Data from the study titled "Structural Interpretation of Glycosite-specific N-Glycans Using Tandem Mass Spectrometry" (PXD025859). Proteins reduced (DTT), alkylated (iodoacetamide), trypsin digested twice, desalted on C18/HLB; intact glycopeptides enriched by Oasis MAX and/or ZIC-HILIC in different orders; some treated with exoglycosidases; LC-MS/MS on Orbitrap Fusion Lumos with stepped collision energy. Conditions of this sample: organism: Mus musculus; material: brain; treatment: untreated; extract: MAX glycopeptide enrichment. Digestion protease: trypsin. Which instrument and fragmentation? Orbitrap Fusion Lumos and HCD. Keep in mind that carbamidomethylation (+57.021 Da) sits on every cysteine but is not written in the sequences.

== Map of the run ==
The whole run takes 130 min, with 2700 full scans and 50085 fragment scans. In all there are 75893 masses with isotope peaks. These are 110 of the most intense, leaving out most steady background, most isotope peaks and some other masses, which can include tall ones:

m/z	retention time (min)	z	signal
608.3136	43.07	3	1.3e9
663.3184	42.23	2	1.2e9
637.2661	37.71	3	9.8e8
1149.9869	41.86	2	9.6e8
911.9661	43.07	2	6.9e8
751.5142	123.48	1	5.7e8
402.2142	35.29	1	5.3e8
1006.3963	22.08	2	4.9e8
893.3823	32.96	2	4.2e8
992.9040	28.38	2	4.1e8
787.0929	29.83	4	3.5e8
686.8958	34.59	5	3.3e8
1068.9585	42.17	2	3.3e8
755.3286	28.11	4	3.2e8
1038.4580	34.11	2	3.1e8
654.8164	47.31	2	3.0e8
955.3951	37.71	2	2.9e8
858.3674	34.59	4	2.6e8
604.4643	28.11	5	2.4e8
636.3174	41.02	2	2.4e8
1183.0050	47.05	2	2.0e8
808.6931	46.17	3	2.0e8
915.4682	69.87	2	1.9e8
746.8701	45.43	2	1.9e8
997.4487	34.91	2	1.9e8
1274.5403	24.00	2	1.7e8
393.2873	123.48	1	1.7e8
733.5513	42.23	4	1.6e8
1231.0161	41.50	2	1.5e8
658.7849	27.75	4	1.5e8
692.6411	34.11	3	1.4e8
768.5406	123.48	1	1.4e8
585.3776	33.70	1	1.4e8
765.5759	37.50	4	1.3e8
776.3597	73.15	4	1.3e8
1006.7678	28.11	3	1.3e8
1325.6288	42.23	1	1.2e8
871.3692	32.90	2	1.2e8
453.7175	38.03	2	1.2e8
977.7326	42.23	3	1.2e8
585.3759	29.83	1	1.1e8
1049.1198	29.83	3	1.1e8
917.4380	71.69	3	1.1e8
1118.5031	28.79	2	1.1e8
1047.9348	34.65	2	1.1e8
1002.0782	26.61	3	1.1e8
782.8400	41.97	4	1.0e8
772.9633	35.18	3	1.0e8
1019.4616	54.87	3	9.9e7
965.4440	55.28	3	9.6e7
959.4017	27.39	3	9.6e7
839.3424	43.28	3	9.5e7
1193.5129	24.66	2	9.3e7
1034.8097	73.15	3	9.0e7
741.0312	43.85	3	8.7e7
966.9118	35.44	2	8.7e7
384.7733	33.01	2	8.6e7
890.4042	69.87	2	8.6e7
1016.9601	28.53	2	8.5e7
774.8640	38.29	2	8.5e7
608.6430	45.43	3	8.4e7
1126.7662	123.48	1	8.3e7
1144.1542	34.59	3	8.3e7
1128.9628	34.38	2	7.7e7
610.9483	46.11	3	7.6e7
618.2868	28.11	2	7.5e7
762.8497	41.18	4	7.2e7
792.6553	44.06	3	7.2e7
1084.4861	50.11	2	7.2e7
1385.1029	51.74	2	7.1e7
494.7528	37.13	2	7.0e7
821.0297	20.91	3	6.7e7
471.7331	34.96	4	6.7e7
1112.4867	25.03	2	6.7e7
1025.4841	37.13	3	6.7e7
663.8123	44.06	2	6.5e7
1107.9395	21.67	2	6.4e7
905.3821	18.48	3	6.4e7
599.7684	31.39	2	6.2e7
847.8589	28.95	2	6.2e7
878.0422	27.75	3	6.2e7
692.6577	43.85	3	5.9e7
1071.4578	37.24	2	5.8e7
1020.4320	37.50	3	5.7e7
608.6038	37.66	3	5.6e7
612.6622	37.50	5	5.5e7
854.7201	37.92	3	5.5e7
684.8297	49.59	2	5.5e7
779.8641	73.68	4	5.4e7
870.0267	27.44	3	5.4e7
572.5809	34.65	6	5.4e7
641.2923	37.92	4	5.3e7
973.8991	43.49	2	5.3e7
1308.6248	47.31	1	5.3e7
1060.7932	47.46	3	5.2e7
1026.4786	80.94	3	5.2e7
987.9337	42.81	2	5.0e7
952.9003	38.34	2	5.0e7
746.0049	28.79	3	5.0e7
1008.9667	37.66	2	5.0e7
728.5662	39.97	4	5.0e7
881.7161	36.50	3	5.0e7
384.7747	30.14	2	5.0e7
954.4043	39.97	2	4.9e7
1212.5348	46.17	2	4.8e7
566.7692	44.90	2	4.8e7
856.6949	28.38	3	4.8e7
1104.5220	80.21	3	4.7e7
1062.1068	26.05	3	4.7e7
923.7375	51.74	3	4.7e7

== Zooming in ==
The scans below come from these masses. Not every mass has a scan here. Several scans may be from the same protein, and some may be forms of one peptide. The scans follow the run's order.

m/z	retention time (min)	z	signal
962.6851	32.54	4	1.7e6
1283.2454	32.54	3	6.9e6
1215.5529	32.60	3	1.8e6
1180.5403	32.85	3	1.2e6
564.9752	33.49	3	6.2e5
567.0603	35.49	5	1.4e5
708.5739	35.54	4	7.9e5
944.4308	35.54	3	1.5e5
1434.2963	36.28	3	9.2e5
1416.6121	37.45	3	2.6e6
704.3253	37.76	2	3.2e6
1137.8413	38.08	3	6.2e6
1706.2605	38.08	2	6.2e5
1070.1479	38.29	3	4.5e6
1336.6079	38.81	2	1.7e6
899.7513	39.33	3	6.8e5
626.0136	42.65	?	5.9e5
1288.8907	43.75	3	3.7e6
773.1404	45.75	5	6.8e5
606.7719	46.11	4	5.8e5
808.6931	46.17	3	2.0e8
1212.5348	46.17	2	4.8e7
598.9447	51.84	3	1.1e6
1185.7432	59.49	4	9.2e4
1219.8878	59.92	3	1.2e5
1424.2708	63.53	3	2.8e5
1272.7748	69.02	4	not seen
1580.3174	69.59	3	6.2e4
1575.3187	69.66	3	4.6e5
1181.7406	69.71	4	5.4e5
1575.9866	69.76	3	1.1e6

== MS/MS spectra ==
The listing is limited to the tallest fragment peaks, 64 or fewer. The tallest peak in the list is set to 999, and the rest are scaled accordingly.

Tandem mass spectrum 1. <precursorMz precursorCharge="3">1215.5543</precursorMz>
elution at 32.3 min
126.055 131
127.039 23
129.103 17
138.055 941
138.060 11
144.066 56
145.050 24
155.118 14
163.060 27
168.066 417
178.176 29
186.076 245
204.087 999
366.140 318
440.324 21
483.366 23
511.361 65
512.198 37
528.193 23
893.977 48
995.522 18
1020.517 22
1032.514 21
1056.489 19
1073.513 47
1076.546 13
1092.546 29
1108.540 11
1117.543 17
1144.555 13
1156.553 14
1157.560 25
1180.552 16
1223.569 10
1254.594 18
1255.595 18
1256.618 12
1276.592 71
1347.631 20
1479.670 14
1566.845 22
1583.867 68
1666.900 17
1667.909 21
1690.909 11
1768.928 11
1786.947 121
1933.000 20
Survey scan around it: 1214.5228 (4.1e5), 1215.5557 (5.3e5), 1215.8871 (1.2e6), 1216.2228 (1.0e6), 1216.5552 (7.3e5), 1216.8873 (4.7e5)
Candidate: none found

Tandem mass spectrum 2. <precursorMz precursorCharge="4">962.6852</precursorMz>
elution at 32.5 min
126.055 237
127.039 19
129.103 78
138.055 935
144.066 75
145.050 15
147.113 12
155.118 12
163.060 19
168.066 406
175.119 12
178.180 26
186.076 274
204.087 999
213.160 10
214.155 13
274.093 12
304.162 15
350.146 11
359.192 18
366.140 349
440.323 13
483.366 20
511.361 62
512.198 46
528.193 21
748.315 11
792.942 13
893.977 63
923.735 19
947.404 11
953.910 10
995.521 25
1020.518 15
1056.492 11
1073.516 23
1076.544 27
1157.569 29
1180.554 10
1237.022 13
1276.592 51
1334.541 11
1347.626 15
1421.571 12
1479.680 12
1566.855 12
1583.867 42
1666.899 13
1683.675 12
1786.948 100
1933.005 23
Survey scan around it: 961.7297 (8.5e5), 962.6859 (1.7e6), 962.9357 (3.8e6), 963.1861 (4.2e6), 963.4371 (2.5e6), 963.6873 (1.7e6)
Candidate: KVLVAPPSEEANTTK, glycosylated (about 2264 Da of glycan, composition uncertain) - 0.90
Protein: Excitatory amino acid transporter 2 (Slc1a2, P43006)
Annotated peaks:
129.10  y1-18
138.06  ox HexNAc fragment
144.07  ox HexNAc fragment
147.11  y1
168.07  ox HexNAc-2H2O
186.08  ox HexNAc-H2O
204.09  ox HexNAc
213.16  int VL
366.14  ox HexHexNAc
440.32  b4
483.37  a5
511.36  b5
512.20  ox HexHexNAcFuc
528.19  ox Hex2HexNAc
893.98  Y1^2+
995.52  Y2^2+
1056.49  y10-17
1073.52  y10
1076.54  Y3^2+
1157.57  Y4^2+
1583.87  Y0
1786.95  Y1
1933.01  Y1+Fuc

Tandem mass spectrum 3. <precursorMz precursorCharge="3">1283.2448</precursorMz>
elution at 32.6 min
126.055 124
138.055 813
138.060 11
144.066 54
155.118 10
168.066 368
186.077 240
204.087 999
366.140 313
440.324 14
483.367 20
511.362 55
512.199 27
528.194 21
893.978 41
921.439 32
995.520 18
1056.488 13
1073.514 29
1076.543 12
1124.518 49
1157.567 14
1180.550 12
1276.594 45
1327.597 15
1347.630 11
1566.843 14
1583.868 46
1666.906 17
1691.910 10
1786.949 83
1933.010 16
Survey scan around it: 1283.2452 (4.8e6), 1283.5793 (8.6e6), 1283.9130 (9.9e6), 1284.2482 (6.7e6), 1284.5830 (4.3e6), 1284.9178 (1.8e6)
Candidate: not identified

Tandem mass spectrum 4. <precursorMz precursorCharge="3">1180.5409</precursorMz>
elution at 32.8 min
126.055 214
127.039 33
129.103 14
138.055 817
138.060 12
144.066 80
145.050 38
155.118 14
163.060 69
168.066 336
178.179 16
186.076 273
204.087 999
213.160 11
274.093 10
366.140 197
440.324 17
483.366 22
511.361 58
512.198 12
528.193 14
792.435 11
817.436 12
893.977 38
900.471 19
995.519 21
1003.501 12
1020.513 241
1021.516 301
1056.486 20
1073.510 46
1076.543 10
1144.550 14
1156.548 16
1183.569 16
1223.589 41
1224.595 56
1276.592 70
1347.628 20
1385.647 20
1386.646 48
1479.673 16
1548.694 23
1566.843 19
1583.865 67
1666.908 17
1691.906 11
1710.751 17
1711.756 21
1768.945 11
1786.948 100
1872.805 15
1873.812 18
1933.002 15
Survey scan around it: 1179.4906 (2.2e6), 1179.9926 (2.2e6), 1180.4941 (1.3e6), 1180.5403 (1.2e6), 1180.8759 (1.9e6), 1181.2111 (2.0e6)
Candidate: no peptide assigned

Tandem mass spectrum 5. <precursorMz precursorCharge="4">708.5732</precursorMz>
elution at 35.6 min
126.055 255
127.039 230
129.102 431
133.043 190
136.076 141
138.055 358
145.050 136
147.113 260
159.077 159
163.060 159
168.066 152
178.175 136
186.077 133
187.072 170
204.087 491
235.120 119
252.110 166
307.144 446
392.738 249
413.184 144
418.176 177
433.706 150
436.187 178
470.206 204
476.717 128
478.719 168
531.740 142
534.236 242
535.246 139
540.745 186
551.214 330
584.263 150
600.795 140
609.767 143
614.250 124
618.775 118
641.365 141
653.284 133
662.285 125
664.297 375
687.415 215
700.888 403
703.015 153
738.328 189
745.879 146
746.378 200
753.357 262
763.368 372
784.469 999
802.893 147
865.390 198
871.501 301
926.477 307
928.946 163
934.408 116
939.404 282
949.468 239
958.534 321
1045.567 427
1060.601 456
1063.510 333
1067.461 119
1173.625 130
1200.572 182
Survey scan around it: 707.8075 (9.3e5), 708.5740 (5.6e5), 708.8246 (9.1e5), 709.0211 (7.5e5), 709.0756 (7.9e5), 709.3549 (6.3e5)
Candidate: NHRESNSNQCVYAAHNSVVIDECK - 0.98
Protein: Excitatory amino acid transporter 2 (Slc1a2, P43006)
Annotated peaks:
129.10  y1-18
133.04  C(cam) immonium
136.08  Y immonium
147.11  y1
252.11  b2
307.14  y2
413.18  b7^2+
418.18  y3-18
436.19  y3
470.21  b8^2+
534.24  b9^2+
551.21  y4
614.25  b10^2+
664.30  y5
738.33  b6
753.36  y13^2+
763.37  y6
802.89  y14^2+
939.40  b8
949.47  y8
1063.51  y9
1067.46  b9
1200.57  y10
Likely also present: DASPGRGSHSQSSSPGALTLGR (3+), giving b2 187.07, y7 687.42, y8 784.47, b9 865.39, y9 871.50, y10 958.53, y11 1045.57, y12 1173.63

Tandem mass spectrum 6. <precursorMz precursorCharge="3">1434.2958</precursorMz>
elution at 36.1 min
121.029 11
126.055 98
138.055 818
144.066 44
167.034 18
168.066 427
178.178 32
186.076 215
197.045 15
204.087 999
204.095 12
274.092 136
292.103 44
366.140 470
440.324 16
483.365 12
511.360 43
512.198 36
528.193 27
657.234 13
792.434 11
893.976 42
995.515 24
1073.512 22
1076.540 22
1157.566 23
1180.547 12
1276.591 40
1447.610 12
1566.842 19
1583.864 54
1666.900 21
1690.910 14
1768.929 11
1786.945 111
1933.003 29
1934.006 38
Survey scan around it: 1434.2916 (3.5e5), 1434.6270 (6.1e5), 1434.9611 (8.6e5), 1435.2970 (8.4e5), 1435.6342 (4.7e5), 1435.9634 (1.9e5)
Candidate: unknown

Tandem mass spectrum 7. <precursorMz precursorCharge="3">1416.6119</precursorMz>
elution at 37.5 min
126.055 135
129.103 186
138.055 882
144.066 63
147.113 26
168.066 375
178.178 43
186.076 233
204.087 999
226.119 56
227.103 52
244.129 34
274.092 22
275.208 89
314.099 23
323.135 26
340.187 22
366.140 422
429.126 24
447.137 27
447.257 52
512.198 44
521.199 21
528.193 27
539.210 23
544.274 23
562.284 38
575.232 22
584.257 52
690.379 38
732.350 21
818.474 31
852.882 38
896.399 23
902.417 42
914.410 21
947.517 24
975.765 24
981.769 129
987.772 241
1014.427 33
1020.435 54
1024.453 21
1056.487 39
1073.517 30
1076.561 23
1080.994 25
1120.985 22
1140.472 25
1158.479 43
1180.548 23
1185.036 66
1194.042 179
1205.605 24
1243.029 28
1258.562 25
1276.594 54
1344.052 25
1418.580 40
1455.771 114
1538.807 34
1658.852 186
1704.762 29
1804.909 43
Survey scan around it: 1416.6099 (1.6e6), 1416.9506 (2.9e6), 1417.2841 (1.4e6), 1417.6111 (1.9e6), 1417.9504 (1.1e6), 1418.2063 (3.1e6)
Candidate: unknown

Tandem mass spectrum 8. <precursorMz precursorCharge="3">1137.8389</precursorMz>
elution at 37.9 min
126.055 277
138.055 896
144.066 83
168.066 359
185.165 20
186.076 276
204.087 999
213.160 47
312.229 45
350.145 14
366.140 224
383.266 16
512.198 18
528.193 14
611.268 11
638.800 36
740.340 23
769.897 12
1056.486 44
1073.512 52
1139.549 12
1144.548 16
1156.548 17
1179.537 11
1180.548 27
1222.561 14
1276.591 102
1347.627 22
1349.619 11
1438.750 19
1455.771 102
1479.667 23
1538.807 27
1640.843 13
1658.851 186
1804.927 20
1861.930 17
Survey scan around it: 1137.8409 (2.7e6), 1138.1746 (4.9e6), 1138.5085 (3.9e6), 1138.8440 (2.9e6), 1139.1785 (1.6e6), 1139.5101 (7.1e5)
Candidate: VLVAPPSEEANTTK with an N-glycan of about 1956 Da, composition not settled - 0.90
Protein: Excitatory amino acid transporter 2 (Slc1a2, P43006)
Annotated peaks:
138.06  ox HexNAc fragment
144.07  ox HexNAc fragment
168.07  ox HexNAc-2H2O
185.17  a2
186.08  ox HexNAc-H2O
204.09  ox HexNAc
213.16  b2
312.23  b3
366.14  ox HexHexNAc
383.27  b4
512.20  ox HexHexNAcFuc
528.19  ox Hex2HexNAc
611.27  int PPSEEA
1056.49  y10-17
1073.51  y10
1144.55  y11
1455.77  Y0
1658.85  Y1
1861.93  Y2

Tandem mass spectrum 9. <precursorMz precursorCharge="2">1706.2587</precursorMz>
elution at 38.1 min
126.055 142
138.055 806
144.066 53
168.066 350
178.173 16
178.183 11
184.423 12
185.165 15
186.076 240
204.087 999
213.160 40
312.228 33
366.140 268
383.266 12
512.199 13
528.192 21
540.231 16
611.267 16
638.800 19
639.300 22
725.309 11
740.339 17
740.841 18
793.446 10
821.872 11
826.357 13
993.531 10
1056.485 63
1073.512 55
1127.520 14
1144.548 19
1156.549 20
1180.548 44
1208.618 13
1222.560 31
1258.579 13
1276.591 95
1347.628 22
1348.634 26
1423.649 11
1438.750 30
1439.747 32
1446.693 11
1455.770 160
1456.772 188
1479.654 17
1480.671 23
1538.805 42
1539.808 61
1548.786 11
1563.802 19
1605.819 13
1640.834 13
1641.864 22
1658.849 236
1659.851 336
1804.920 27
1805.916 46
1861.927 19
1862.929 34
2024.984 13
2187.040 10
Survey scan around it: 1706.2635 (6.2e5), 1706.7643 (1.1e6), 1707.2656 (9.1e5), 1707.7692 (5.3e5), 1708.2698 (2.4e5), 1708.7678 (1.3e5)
Candidate: VLVAPPSEEANTTK, glycosylated (about 1956 Da of glycan, composition uncertain) - 0.90
Protein: Excitatory amino acid transporter 2 (Slc1a2, P43006)
Annotated peaks:
138.06  ox HexNAc fragment
144.07  ox HexNAc fragment
168.07  ox HexNAc-2H2O
185.17  a2
186.08  ox HexNAc-H2O
204.09  ox HexNAc
213.16  b2
312.23  b3
366.14  ox HexHexNAc
383.27  b4
512.20  ox HexHexNAcFuc
528.19  ox Hex2HexNAc
540.23  int PPSEE
611.27  int PPSEEA
793.45  b8
993.53  b10
1056.49  y10-17
1073.51  y10
1127.52  y11-17
1144.55  y11
1208.62  b12
1455.77  Y0
1456.77  Y0 13C
1658.85  Y1
1659.85  Y1 13C
1804.92  Y1+Fuc
1805.92  Y1+Fuc 13C
1861.93  Y2
1862.93  Y2 13C

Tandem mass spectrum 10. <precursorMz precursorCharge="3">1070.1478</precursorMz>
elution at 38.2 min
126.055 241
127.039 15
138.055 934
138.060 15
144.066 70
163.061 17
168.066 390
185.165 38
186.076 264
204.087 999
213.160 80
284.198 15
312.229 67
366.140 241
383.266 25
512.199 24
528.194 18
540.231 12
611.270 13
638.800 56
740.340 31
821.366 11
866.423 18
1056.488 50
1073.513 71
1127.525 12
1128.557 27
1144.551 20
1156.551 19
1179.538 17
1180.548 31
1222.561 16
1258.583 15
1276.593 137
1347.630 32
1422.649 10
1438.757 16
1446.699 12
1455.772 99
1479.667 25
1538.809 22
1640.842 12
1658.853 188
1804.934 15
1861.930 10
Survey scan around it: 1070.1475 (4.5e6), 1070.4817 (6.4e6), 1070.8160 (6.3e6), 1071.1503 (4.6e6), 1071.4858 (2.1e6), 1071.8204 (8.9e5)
Candidate: VLVAPPSEEANTTK, glycosylated (about 1753 Da of glycan, composition uncertain) - 0.90
Protein: Excitatory amino acid transporter 2 (Slc1a2, P43006)
Annotated peaks:
138.06  ox HexNAc fragment
144.07  ox HexNAc fragment
168.07  ox HexNAc-2H2O
185.17  a2
186.08  ox HexNAc-H2O
204.09  ox HexNAc
213.16  b2
284.20  int LVA
312.23  b3
366.14  ox HexHexNAc
383.27  b4
512.20  ox HexHexNAcFuc
528.19  ox Hex2HexNAc
540.23  int PPSEE
611.27  int PPSEEA
1056.49  y10-17
1073.51  y10
1127.53  y11-17
1144.55  y11
1455.77  Y0
1658.85  Y1
1861.93  Y2

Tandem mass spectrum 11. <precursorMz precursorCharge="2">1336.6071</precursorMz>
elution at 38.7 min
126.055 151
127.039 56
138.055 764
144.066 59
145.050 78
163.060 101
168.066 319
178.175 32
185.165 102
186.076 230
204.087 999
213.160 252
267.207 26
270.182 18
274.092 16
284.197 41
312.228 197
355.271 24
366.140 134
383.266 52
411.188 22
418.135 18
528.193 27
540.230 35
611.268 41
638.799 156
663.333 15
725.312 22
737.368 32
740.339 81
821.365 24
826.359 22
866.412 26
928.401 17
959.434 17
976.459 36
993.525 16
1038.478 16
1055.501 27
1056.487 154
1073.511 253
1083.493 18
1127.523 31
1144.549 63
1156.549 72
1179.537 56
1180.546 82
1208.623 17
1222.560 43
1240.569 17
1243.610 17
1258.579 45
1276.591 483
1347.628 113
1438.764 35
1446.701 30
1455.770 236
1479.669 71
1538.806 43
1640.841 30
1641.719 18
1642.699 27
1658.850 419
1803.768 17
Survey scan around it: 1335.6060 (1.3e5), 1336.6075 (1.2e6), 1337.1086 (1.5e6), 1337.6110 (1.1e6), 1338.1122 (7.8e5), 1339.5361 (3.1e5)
Candidate: VLVAPPSEEAN[Glycan:HexNAc2Hex5]TTK - 0.90
Protein: Excitatory amino acid transporter 2 (Slc1a2, P43006)
Annotated peaks:
138.06  ox HexNAc fragment
144.07  ox HexNAc fragment
168.07  ox HexNAc-2H2O
185.17  a2
186.08  ox HexNAc-H2O
204.09  ox HexNAc
213.16  b2
284.20  int LVA
312.23  b3
355.27  a4
366.14  ox HexHexNAc
383.27  b4
411.19  int PPSE
528.19  ox Hex2HexNAc
540.23  int PPSEE
611.27  int PPSEEA
663.33  y6
959.43  y9-17
976.46  y9
993.53  b10
1055.50  y10-18
1056.49  y10-17
1073.51  y10
1127.52  y11-17
1144.55  y11
1208.62  b12
1243.61  y12
1455.77  Y0
1658.85  Y1

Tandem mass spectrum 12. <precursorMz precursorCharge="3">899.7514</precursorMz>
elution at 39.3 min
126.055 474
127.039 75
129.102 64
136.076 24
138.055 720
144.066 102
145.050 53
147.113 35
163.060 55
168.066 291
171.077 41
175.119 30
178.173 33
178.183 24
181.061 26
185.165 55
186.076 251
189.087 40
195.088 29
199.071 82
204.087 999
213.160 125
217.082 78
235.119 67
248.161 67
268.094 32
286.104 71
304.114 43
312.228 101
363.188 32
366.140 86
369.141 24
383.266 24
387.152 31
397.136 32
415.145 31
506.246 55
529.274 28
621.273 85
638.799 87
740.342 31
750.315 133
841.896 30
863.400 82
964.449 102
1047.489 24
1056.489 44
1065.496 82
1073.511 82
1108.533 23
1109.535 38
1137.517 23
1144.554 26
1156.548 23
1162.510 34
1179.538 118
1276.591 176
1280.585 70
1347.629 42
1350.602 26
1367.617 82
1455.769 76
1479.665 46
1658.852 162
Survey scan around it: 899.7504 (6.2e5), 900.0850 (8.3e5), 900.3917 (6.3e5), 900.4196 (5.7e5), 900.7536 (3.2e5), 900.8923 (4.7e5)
Candidate: VLVAPPSEEANTTK with an N-glycan of about 1241 Da, composition not settled - 0.90
Protein: Excitatory amino acid transporter 2 (Slc1a2, P43006)
Annotated peaks:
129.10  y1-18
138.06  ox HexNAc fragment
144.07  ox HexNAc fragment
147.11  y1
168.07  ox HexNAc-2H2O
185.17  a2
186.08  ox HexNAc-H2O
189.09  int SE-28
199.07  int SE-18
204.09  ox HexNAc
213.16  b2
217.08  int SE
248.16  y2
312.23  b3
366.14  ox HexHexNAc
383.27  b4
1056.49  y10-17
1073.51  y10
1144.55  y11
1455.77  Y0
1658.85  Y1

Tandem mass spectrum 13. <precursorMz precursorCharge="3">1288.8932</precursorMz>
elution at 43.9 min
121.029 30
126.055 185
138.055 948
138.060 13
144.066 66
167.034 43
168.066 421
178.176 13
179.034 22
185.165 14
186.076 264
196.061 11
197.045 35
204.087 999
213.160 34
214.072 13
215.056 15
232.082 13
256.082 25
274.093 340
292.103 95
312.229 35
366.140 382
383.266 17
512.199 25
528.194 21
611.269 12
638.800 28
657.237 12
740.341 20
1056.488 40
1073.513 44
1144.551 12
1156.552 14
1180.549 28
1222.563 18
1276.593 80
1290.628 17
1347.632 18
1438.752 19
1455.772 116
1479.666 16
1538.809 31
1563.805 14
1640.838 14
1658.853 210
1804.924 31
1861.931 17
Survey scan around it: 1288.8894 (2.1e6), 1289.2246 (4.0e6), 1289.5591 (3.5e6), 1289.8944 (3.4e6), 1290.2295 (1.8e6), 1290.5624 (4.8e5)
Candidate: VLVAPPSEEANTTK, glycosylated (about 2409 Da of glycan, composition uncertain) - 0.90
Protein: Excitatory amino acid transporter 2 (Slc1a2, P43006)
Annotated peaks:
138.06  ox HexNAc fragment
144.07  ox HexNAc fragment
168.07  ox HexNAc-2H2O
185.17  a2
186.08  ox HexNAc-H2O
204.09  ox HexNAc
213.16  b2
274.09  ox NeuAc-H2O
292.10  ox NeuAc
312.23  b3
366.14  ox HexHexNAc
383.27  b4
512.20  ox HexHexNAcFuc
528.19  ox Hex2HexNAc
611.27  int PPSEEA
657.24  ox HexHexNAcNeuAc
1056.49  y10-17
1073.51  y10
1144.55  y11
1455.77  Y0
1658.85  Y1
1804.92  Y1+Fuc
1861.93  Y2

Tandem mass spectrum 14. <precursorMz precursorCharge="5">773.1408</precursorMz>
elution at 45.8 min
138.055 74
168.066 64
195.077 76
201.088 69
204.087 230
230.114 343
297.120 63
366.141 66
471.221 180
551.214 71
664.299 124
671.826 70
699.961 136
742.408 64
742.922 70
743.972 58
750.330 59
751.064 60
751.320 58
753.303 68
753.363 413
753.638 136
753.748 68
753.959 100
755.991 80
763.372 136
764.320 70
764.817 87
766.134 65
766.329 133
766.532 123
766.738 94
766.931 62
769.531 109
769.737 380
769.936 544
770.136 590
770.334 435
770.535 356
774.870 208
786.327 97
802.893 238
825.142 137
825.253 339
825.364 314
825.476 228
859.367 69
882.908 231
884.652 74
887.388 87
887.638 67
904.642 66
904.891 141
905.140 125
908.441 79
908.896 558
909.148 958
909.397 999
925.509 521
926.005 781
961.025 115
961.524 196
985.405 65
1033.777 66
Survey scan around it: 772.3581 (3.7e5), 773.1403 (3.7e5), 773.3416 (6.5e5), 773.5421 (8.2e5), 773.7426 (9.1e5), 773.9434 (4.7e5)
Compared with scan 5, the neutral mass is about 1030.40 Da heavier. Recurring here: that scan's y4, y5, y6, y13^2+ and y14^2+. Shifted by that mass, divided by the ion's charge: that scan's b8^2+ to 985.41 (b16^2+ here).
Candidate: TQSIY[Phospho]DDKNHRESNSNQCVYAAHNSVVIDECK - 0.55 / TQS[Phospho]IYDDKNHRESNSNQCVYAAHNSVVIDECK - 0.20 / T[Phospho]QSIYDDKNHRESNSNQCVYAAHNSVVIDECK - 0.10
Protein: Excitatory amino acid transporter 2 (Slc1a2, P43006)
Annotated peaks for the leading candidate:
230.11  b2
551.21  y4
664.30  y5
671.83  y12^2+
699.96  b17^3+
753.30  b18^3+
753.36  y13^2+
753.64  b18^3+ 13C
763.37  y6
769.53  prec-18^5+
769.74  prec-17^5+
769.94  prec-17^5+ 13C
770.14  prec-17^5+ 13C2
770.33  prec-17^5+ 13C3
786.33  b19^3+
802.89  y14^2+
882.91  y15^2+
985.41  b16^2+
1033.78  b26^3+

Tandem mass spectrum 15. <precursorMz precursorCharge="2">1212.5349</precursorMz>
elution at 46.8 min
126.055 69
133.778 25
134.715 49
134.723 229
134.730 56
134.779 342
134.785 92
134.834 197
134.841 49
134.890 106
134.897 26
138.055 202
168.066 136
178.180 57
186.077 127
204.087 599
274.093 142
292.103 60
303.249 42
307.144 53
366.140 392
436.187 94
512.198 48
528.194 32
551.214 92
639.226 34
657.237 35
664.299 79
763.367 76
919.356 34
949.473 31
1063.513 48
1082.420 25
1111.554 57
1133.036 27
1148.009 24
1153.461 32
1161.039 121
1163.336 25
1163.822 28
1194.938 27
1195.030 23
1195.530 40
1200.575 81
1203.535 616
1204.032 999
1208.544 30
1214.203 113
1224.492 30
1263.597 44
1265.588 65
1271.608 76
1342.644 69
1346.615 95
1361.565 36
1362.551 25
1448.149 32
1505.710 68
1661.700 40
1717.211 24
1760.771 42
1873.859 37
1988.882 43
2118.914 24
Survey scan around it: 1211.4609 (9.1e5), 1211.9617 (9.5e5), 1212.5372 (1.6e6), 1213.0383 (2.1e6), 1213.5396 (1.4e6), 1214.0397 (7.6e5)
Relative to scan 5, the neutral mass is about 407.21 Da lighter. Shared peaks include that scan's y2, y3, y4, y5, y6, y8, y9 and y10.
Candidate: ESNSNQCVYAAHNSVVIDECK - 0.99
Protein: Excitatory amino acid transporter 2 (Slc1a2, P43006)
Annotated peaks:
307.14  y2
436.19  y3
551.21  y4
664.30  y5
763.37  y6
919.36  b8
949.47  y8
1063.51  y9
1082.42  b9
1148.01  y20^2+
1153.46  b10
1200.58  y10
1203.54  prec-18^2+
1204.03  prec-18^2+ 13C
1224.49  b11
1271.61  y11
1342.64  y12
1361.57  b12
1505.71  y13
1661.70  b15
1760.77  b16
1873.86  b17
1988.88  b18

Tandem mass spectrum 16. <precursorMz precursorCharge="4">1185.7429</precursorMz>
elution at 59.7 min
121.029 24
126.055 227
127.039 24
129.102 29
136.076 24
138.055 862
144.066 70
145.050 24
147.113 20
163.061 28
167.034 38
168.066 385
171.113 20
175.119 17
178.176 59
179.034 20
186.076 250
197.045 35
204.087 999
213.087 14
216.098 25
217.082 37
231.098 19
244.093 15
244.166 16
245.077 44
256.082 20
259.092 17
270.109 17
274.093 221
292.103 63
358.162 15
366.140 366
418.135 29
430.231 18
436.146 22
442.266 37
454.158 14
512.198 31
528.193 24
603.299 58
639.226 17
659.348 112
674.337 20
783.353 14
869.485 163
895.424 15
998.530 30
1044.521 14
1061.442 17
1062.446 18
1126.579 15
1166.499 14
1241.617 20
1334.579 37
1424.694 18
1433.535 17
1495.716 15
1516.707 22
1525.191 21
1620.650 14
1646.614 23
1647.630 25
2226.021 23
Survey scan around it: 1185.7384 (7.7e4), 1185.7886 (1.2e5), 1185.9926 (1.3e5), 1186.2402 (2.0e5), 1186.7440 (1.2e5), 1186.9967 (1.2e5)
Candidate: no reliable match

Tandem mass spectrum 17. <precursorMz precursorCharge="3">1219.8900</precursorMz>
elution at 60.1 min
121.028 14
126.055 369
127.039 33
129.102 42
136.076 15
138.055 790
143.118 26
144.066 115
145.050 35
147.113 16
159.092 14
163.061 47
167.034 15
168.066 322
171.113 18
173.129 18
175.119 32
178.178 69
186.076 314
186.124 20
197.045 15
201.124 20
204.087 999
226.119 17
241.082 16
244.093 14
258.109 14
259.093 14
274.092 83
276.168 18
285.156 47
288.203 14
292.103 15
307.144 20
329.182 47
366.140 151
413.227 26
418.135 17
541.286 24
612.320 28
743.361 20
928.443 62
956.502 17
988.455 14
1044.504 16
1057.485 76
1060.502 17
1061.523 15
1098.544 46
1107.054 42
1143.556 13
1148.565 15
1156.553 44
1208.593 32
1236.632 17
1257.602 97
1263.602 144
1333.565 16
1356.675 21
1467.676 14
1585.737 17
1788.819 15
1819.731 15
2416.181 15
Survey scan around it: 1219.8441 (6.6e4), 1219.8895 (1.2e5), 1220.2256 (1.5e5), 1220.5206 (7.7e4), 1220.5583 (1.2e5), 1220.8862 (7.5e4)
Candidate: SLQLSVDNVTVEGQMAGAHTR, glycosylated (about 1445 Da of glycan, composition uncertain) - 0.90
Protein: Neurexin-2 (Nrxn2, E9Q7X7)
Annotated peaks:
138.06  ox HexNAc fragment
144.07  ox HexNAc fragment
168.07  ox HexNAc-2H2O
173.13  a2
175.12  y1
186.08  ox HexNAc-H2O
201.12  b2
204.09  ox HexNAc
276.17  y2
329.18  b3
366.14  ox HexHexNAc
413.23  y3
541.29  y5
612.32  y6
743.36  y7
928.44  y9
956.50  b9
1057.49  y10
1107.05  Y0^2+
1156.55  y11
1208.59  Y1^2+
1257.60  y12
1356.68  y13
1585.74  y15
2416.18  Y1

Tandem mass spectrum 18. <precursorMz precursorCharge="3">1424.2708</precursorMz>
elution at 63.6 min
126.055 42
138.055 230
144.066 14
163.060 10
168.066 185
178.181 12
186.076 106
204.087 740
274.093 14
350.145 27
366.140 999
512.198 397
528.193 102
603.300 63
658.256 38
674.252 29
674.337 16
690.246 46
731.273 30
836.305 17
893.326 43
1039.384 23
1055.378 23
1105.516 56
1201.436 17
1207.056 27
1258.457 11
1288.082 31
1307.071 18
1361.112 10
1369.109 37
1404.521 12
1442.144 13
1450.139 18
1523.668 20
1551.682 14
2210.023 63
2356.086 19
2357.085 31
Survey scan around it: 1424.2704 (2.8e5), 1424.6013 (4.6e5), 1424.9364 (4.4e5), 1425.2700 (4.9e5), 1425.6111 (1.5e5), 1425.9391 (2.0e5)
Candidate: no reliable match

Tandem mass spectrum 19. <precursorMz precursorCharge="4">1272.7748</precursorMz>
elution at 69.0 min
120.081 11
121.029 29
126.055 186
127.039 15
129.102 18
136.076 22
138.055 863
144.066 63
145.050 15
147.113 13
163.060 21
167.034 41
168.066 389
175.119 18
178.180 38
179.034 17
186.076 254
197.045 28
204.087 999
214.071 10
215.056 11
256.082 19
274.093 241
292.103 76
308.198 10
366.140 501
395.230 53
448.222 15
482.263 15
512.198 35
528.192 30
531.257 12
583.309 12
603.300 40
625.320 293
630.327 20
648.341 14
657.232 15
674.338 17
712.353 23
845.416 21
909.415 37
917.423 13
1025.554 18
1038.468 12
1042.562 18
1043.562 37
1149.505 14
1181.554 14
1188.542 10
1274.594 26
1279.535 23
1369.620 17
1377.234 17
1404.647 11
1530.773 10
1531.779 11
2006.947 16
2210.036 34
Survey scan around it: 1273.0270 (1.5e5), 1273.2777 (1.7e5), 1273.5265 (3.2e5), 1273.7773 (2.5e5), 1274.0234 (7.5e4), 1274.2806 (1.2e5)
Candidate: AVISMLNETMNEAPEETK with an N-glycan of about 3081 Da, composition not settled - 0.90
Protein: Excitatory amino acid transporter 2 (Slc1a2, P43006)
Annotated peaks:
129.10  y1-18
138.06  ox HexNAc fragment
144.07  ox HexNAc fragment
147.11  y1
168.07  ox HexNAc-2H2O
186.08  ox HexNAc-H2O
204.09  ox HexNAc
274.09  ox NeuAc-H2O
292.10  ox NeuAc
366.14  ox HexHexNAc
512.20  ox HexHexNAcFuc
528.19  ox Hex2HexNAc
603.30  y5
657.23  ox HexHexNAcNeuAc
674.34  y6
917.42  y8
1149.51  y10
1404.65  b13
2006.95  Y0
2210.04  Y1

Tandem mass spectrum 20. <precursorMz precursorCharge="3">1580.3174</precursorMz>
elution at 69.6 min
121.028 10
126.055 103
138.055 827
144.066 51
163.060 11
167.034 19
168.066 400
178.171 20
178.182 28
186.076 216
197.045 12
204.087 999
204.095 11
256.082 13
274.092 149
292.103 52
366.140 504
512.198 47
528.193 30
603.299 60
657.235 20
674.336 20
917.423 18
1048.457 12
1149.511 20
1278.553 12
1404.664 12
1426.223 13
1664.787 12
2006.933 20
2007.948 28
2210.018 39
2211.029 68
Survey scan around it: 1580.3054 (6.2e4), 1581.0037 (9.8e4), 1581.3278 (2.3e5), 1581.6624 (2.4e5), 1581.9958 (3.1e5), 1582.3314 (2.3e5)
Candidate: AVISMLNETMNEAPEETK plus an N-glycan near 2732 Da; its composition is open - 0.90
Protein: Excitatory amino acid transporter 2 (Slc1a2, P43006)
Annotated peaks:
138.06  ox HexNAc fragment
144.07  ox HexNAc fragment
168.07  ox HexNAc-2H2O
186.08  ox HexNAc-H2O
204.09  ox HexNAc
274.09  ox NeuAc-H2O
292.10  ox NeuAc
366.14  ox HexHexNAc
528.19  ox Hex2HexNAc
603.30  y5
657.24  ox HexHexNAcNeuAc
674.34  y6
917.42  y8
1048.46  y9
1149.51  y10
1278.55  y11
1404.66  b13
2006.93  Y0
2007.95  Y0 13C
2210.02  Y1
2211.03  Y1 13C

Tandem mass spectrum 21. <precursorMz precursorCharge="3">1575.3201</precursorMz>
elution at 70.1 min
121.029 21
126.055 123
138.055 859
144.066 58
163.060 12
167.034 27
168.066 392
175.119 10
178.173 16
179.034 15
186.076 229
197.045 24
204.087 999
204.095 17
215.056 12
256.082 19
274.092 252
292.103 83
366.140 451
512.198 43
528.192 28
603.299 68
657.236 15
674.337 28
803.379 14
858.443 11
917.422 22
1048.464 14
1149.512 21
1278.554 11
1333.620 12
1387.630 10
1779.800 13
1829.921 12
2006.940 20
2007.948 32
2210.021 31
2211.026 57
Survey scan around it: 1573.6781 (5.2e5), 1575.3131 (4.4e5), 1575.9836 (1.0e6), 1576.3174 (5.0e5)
Candidate: AVISMLNETMNEAPEETK plus an N-glycan near 2717 Da; its composition is open - 0.90
Protein: Excitatory amino acid transporter 2 (Slc1a2, P43006)
Annotated peaks:
138.06  ox HexNAc fragment
144.07  ox HexNAc fragment
168.07  ox HexNAc-2H2O
186.08  ox HexNAc-H2O
204.09  ox HexNAc
274.09  ox NeuAc-H2O
292.10  ox NeuAc
366.14  ox HexHexNAc
512.20  ox HexHexNAcFuc
528.19  ox Hex2HexNAc
603.30  y5
657.24  ox HexHexNAcNeuAc
674.34  y6
803.38  y7
858.44  b8
917.42  y8
1048.46  y9
1149.51  y10
1278.55  y11
1333.62  b12
1387.63  b13-17
2006.94  Y0
2007.95  Y0 13C
2210.02  Y1
2211.03  Y1 13C

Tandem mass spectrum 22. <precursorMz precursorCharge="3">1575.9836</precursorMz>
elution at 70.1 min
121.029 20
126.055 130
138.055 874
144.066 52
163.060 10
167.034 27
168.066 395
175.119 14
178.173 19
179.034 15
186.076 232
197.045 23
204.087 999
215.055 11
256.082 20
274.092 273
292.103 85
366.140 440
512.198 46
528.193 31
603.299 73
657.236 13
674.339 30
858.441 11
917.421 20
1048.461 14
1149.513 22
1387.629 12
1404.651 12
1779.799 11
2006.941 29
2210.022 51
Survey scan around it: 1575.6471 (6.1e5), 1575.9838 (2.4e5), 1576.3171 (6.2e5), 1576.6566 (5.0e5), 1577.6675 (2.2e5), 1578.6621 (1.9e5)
Candidate: AVISMLNETMNEAPEETK, glycosylated (about 2718 Da of glycan, composition uncertain), taking the precursor as the M+1 isotope peak - 0.90
Protein: Excitatory amino acid transporter 2 (Slc1a2, P43006)
Annotated peaks:
138.06  ox HexNAc fragment
144.07  ox HexNAc fragment
168.07  ox HexNAc-2H2O
186.08  ox HexNAc-H2O
204.09  ox HexNAc
366.14  ox HexHexNAc
528.19  ox Hex2HexNAc
603.30  y5
674.34  y6
858.44  b8
917.42  y8
1048.46  y9
1149.51  y10
1387.63  b13-17
1404.65  b13
2006.94  Y0
2210.02  Y1

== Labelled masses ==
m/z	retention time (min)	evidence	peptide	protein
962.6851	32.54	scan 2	KVLVAPPSEEANTTK, glycosylated (about 2264 Da of glycan, composition uncertain)	Slc1a2
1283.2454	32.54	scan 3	unknown	-
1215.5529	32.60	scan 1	unknown	-
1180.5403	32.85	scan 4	unknown	-
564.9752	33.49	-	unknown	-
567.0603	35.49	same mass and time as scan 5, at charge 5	NHRESNSNQCVYAAHNSVVIDECK	Slc1a2
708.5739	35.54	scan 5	NHRESNSNQCVYAAHNSVVIDECK	Slc1a2
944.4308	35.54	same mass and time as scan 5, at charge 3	NHRESNSNQCVYAAHNSVVIDECK	Slc1a2
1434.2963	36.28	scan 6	unknown	-
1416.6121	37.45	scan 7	unknown	-
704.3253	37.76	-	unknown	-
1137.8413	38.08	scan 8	VLVAPPSEEANTTK plus an N-glycan near 1956 Da; its composition is open	Slc1a2
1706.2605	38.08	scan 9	VLVAPPSEEANTTK with an N-glycan of about 1956 Da, composition not settled	Slc1a2
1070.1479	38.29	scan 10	VLVAPPSEEANTTK with an N-glycan of about 1753 Da, composition not settled	Slc1a2
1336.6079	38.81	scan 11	VLVAPPSEEAN[Glycan:HexNAc2Hex5]TTK	Slc1a2
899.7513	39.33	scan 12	VLVAPPSEEANTTK with an N-glycan of about 1241 Da, composition not settled	Slc1a2
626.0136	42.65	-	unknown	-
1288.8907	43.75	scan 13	VLVAPPSEEANTTK plus an N-glycan near 2409 Da; its composition is open	Slc1a2
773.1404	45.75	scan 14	TQSIY[Phospho]DDKNHRESNSNQCVYAAHNSVVIDECK (site uncertain)	Slc1a2
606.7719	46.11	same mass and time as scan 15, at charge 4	ESNSNQCVYAAHNSVVIDECK	Slc1a2
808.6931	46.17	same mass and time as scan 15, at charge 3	ESNSNQCVYAAHNSVVIDECK	Slc1a2
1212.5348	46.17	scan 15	ESNSNQCVYAAHNSVVIDECK	Slc1a2
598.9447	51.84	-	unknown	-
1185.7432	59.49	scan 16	unknown	-
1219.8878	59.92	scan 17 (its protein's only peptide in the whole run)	SLQLSVDNVTVEGQMAGAHTR, glycosylated (about 1445 Da of glycan, composition uncertain)	Nrxn2 (rests on one peptide)
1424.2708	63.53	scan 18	unknown	-
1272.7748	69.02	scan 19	AVISMLNETMNEAPEETK plus an N-glycan near 3081 Da; its composition is open	Slc1a2
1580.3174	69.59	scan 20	AVISMLNETMNEAPEETK plus an N-glycan near 2732 Da; its composition is open	Slc1a2
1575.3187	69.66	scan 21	AVISMLNETMNEAPEETK with an N-glycan of about 2717 Da, composition not settled	Slc1a2
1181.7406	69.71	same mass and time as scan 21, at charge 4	AVISMLNETMNEAPEETK plus an N-glycan near 2717 Da; its composition is open	Slc1a2
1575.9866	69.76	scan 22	AVISMLNETMNEAPEETK with an N-glycan of about 2718 Da, composition not settled, taking the precursor as the M+1 isotope peak	Slc1a2

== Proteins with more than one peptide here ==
- Scans 2, 5, 8, 9, 10, 11, 12, 13, 14, 15, 19, 20, 21 and 22: 6 peptides of Excitatory amino acid transporter 2 (Slc1a2, P43006). These scans cover residues 194-226 and 518-549 of its 572 residues.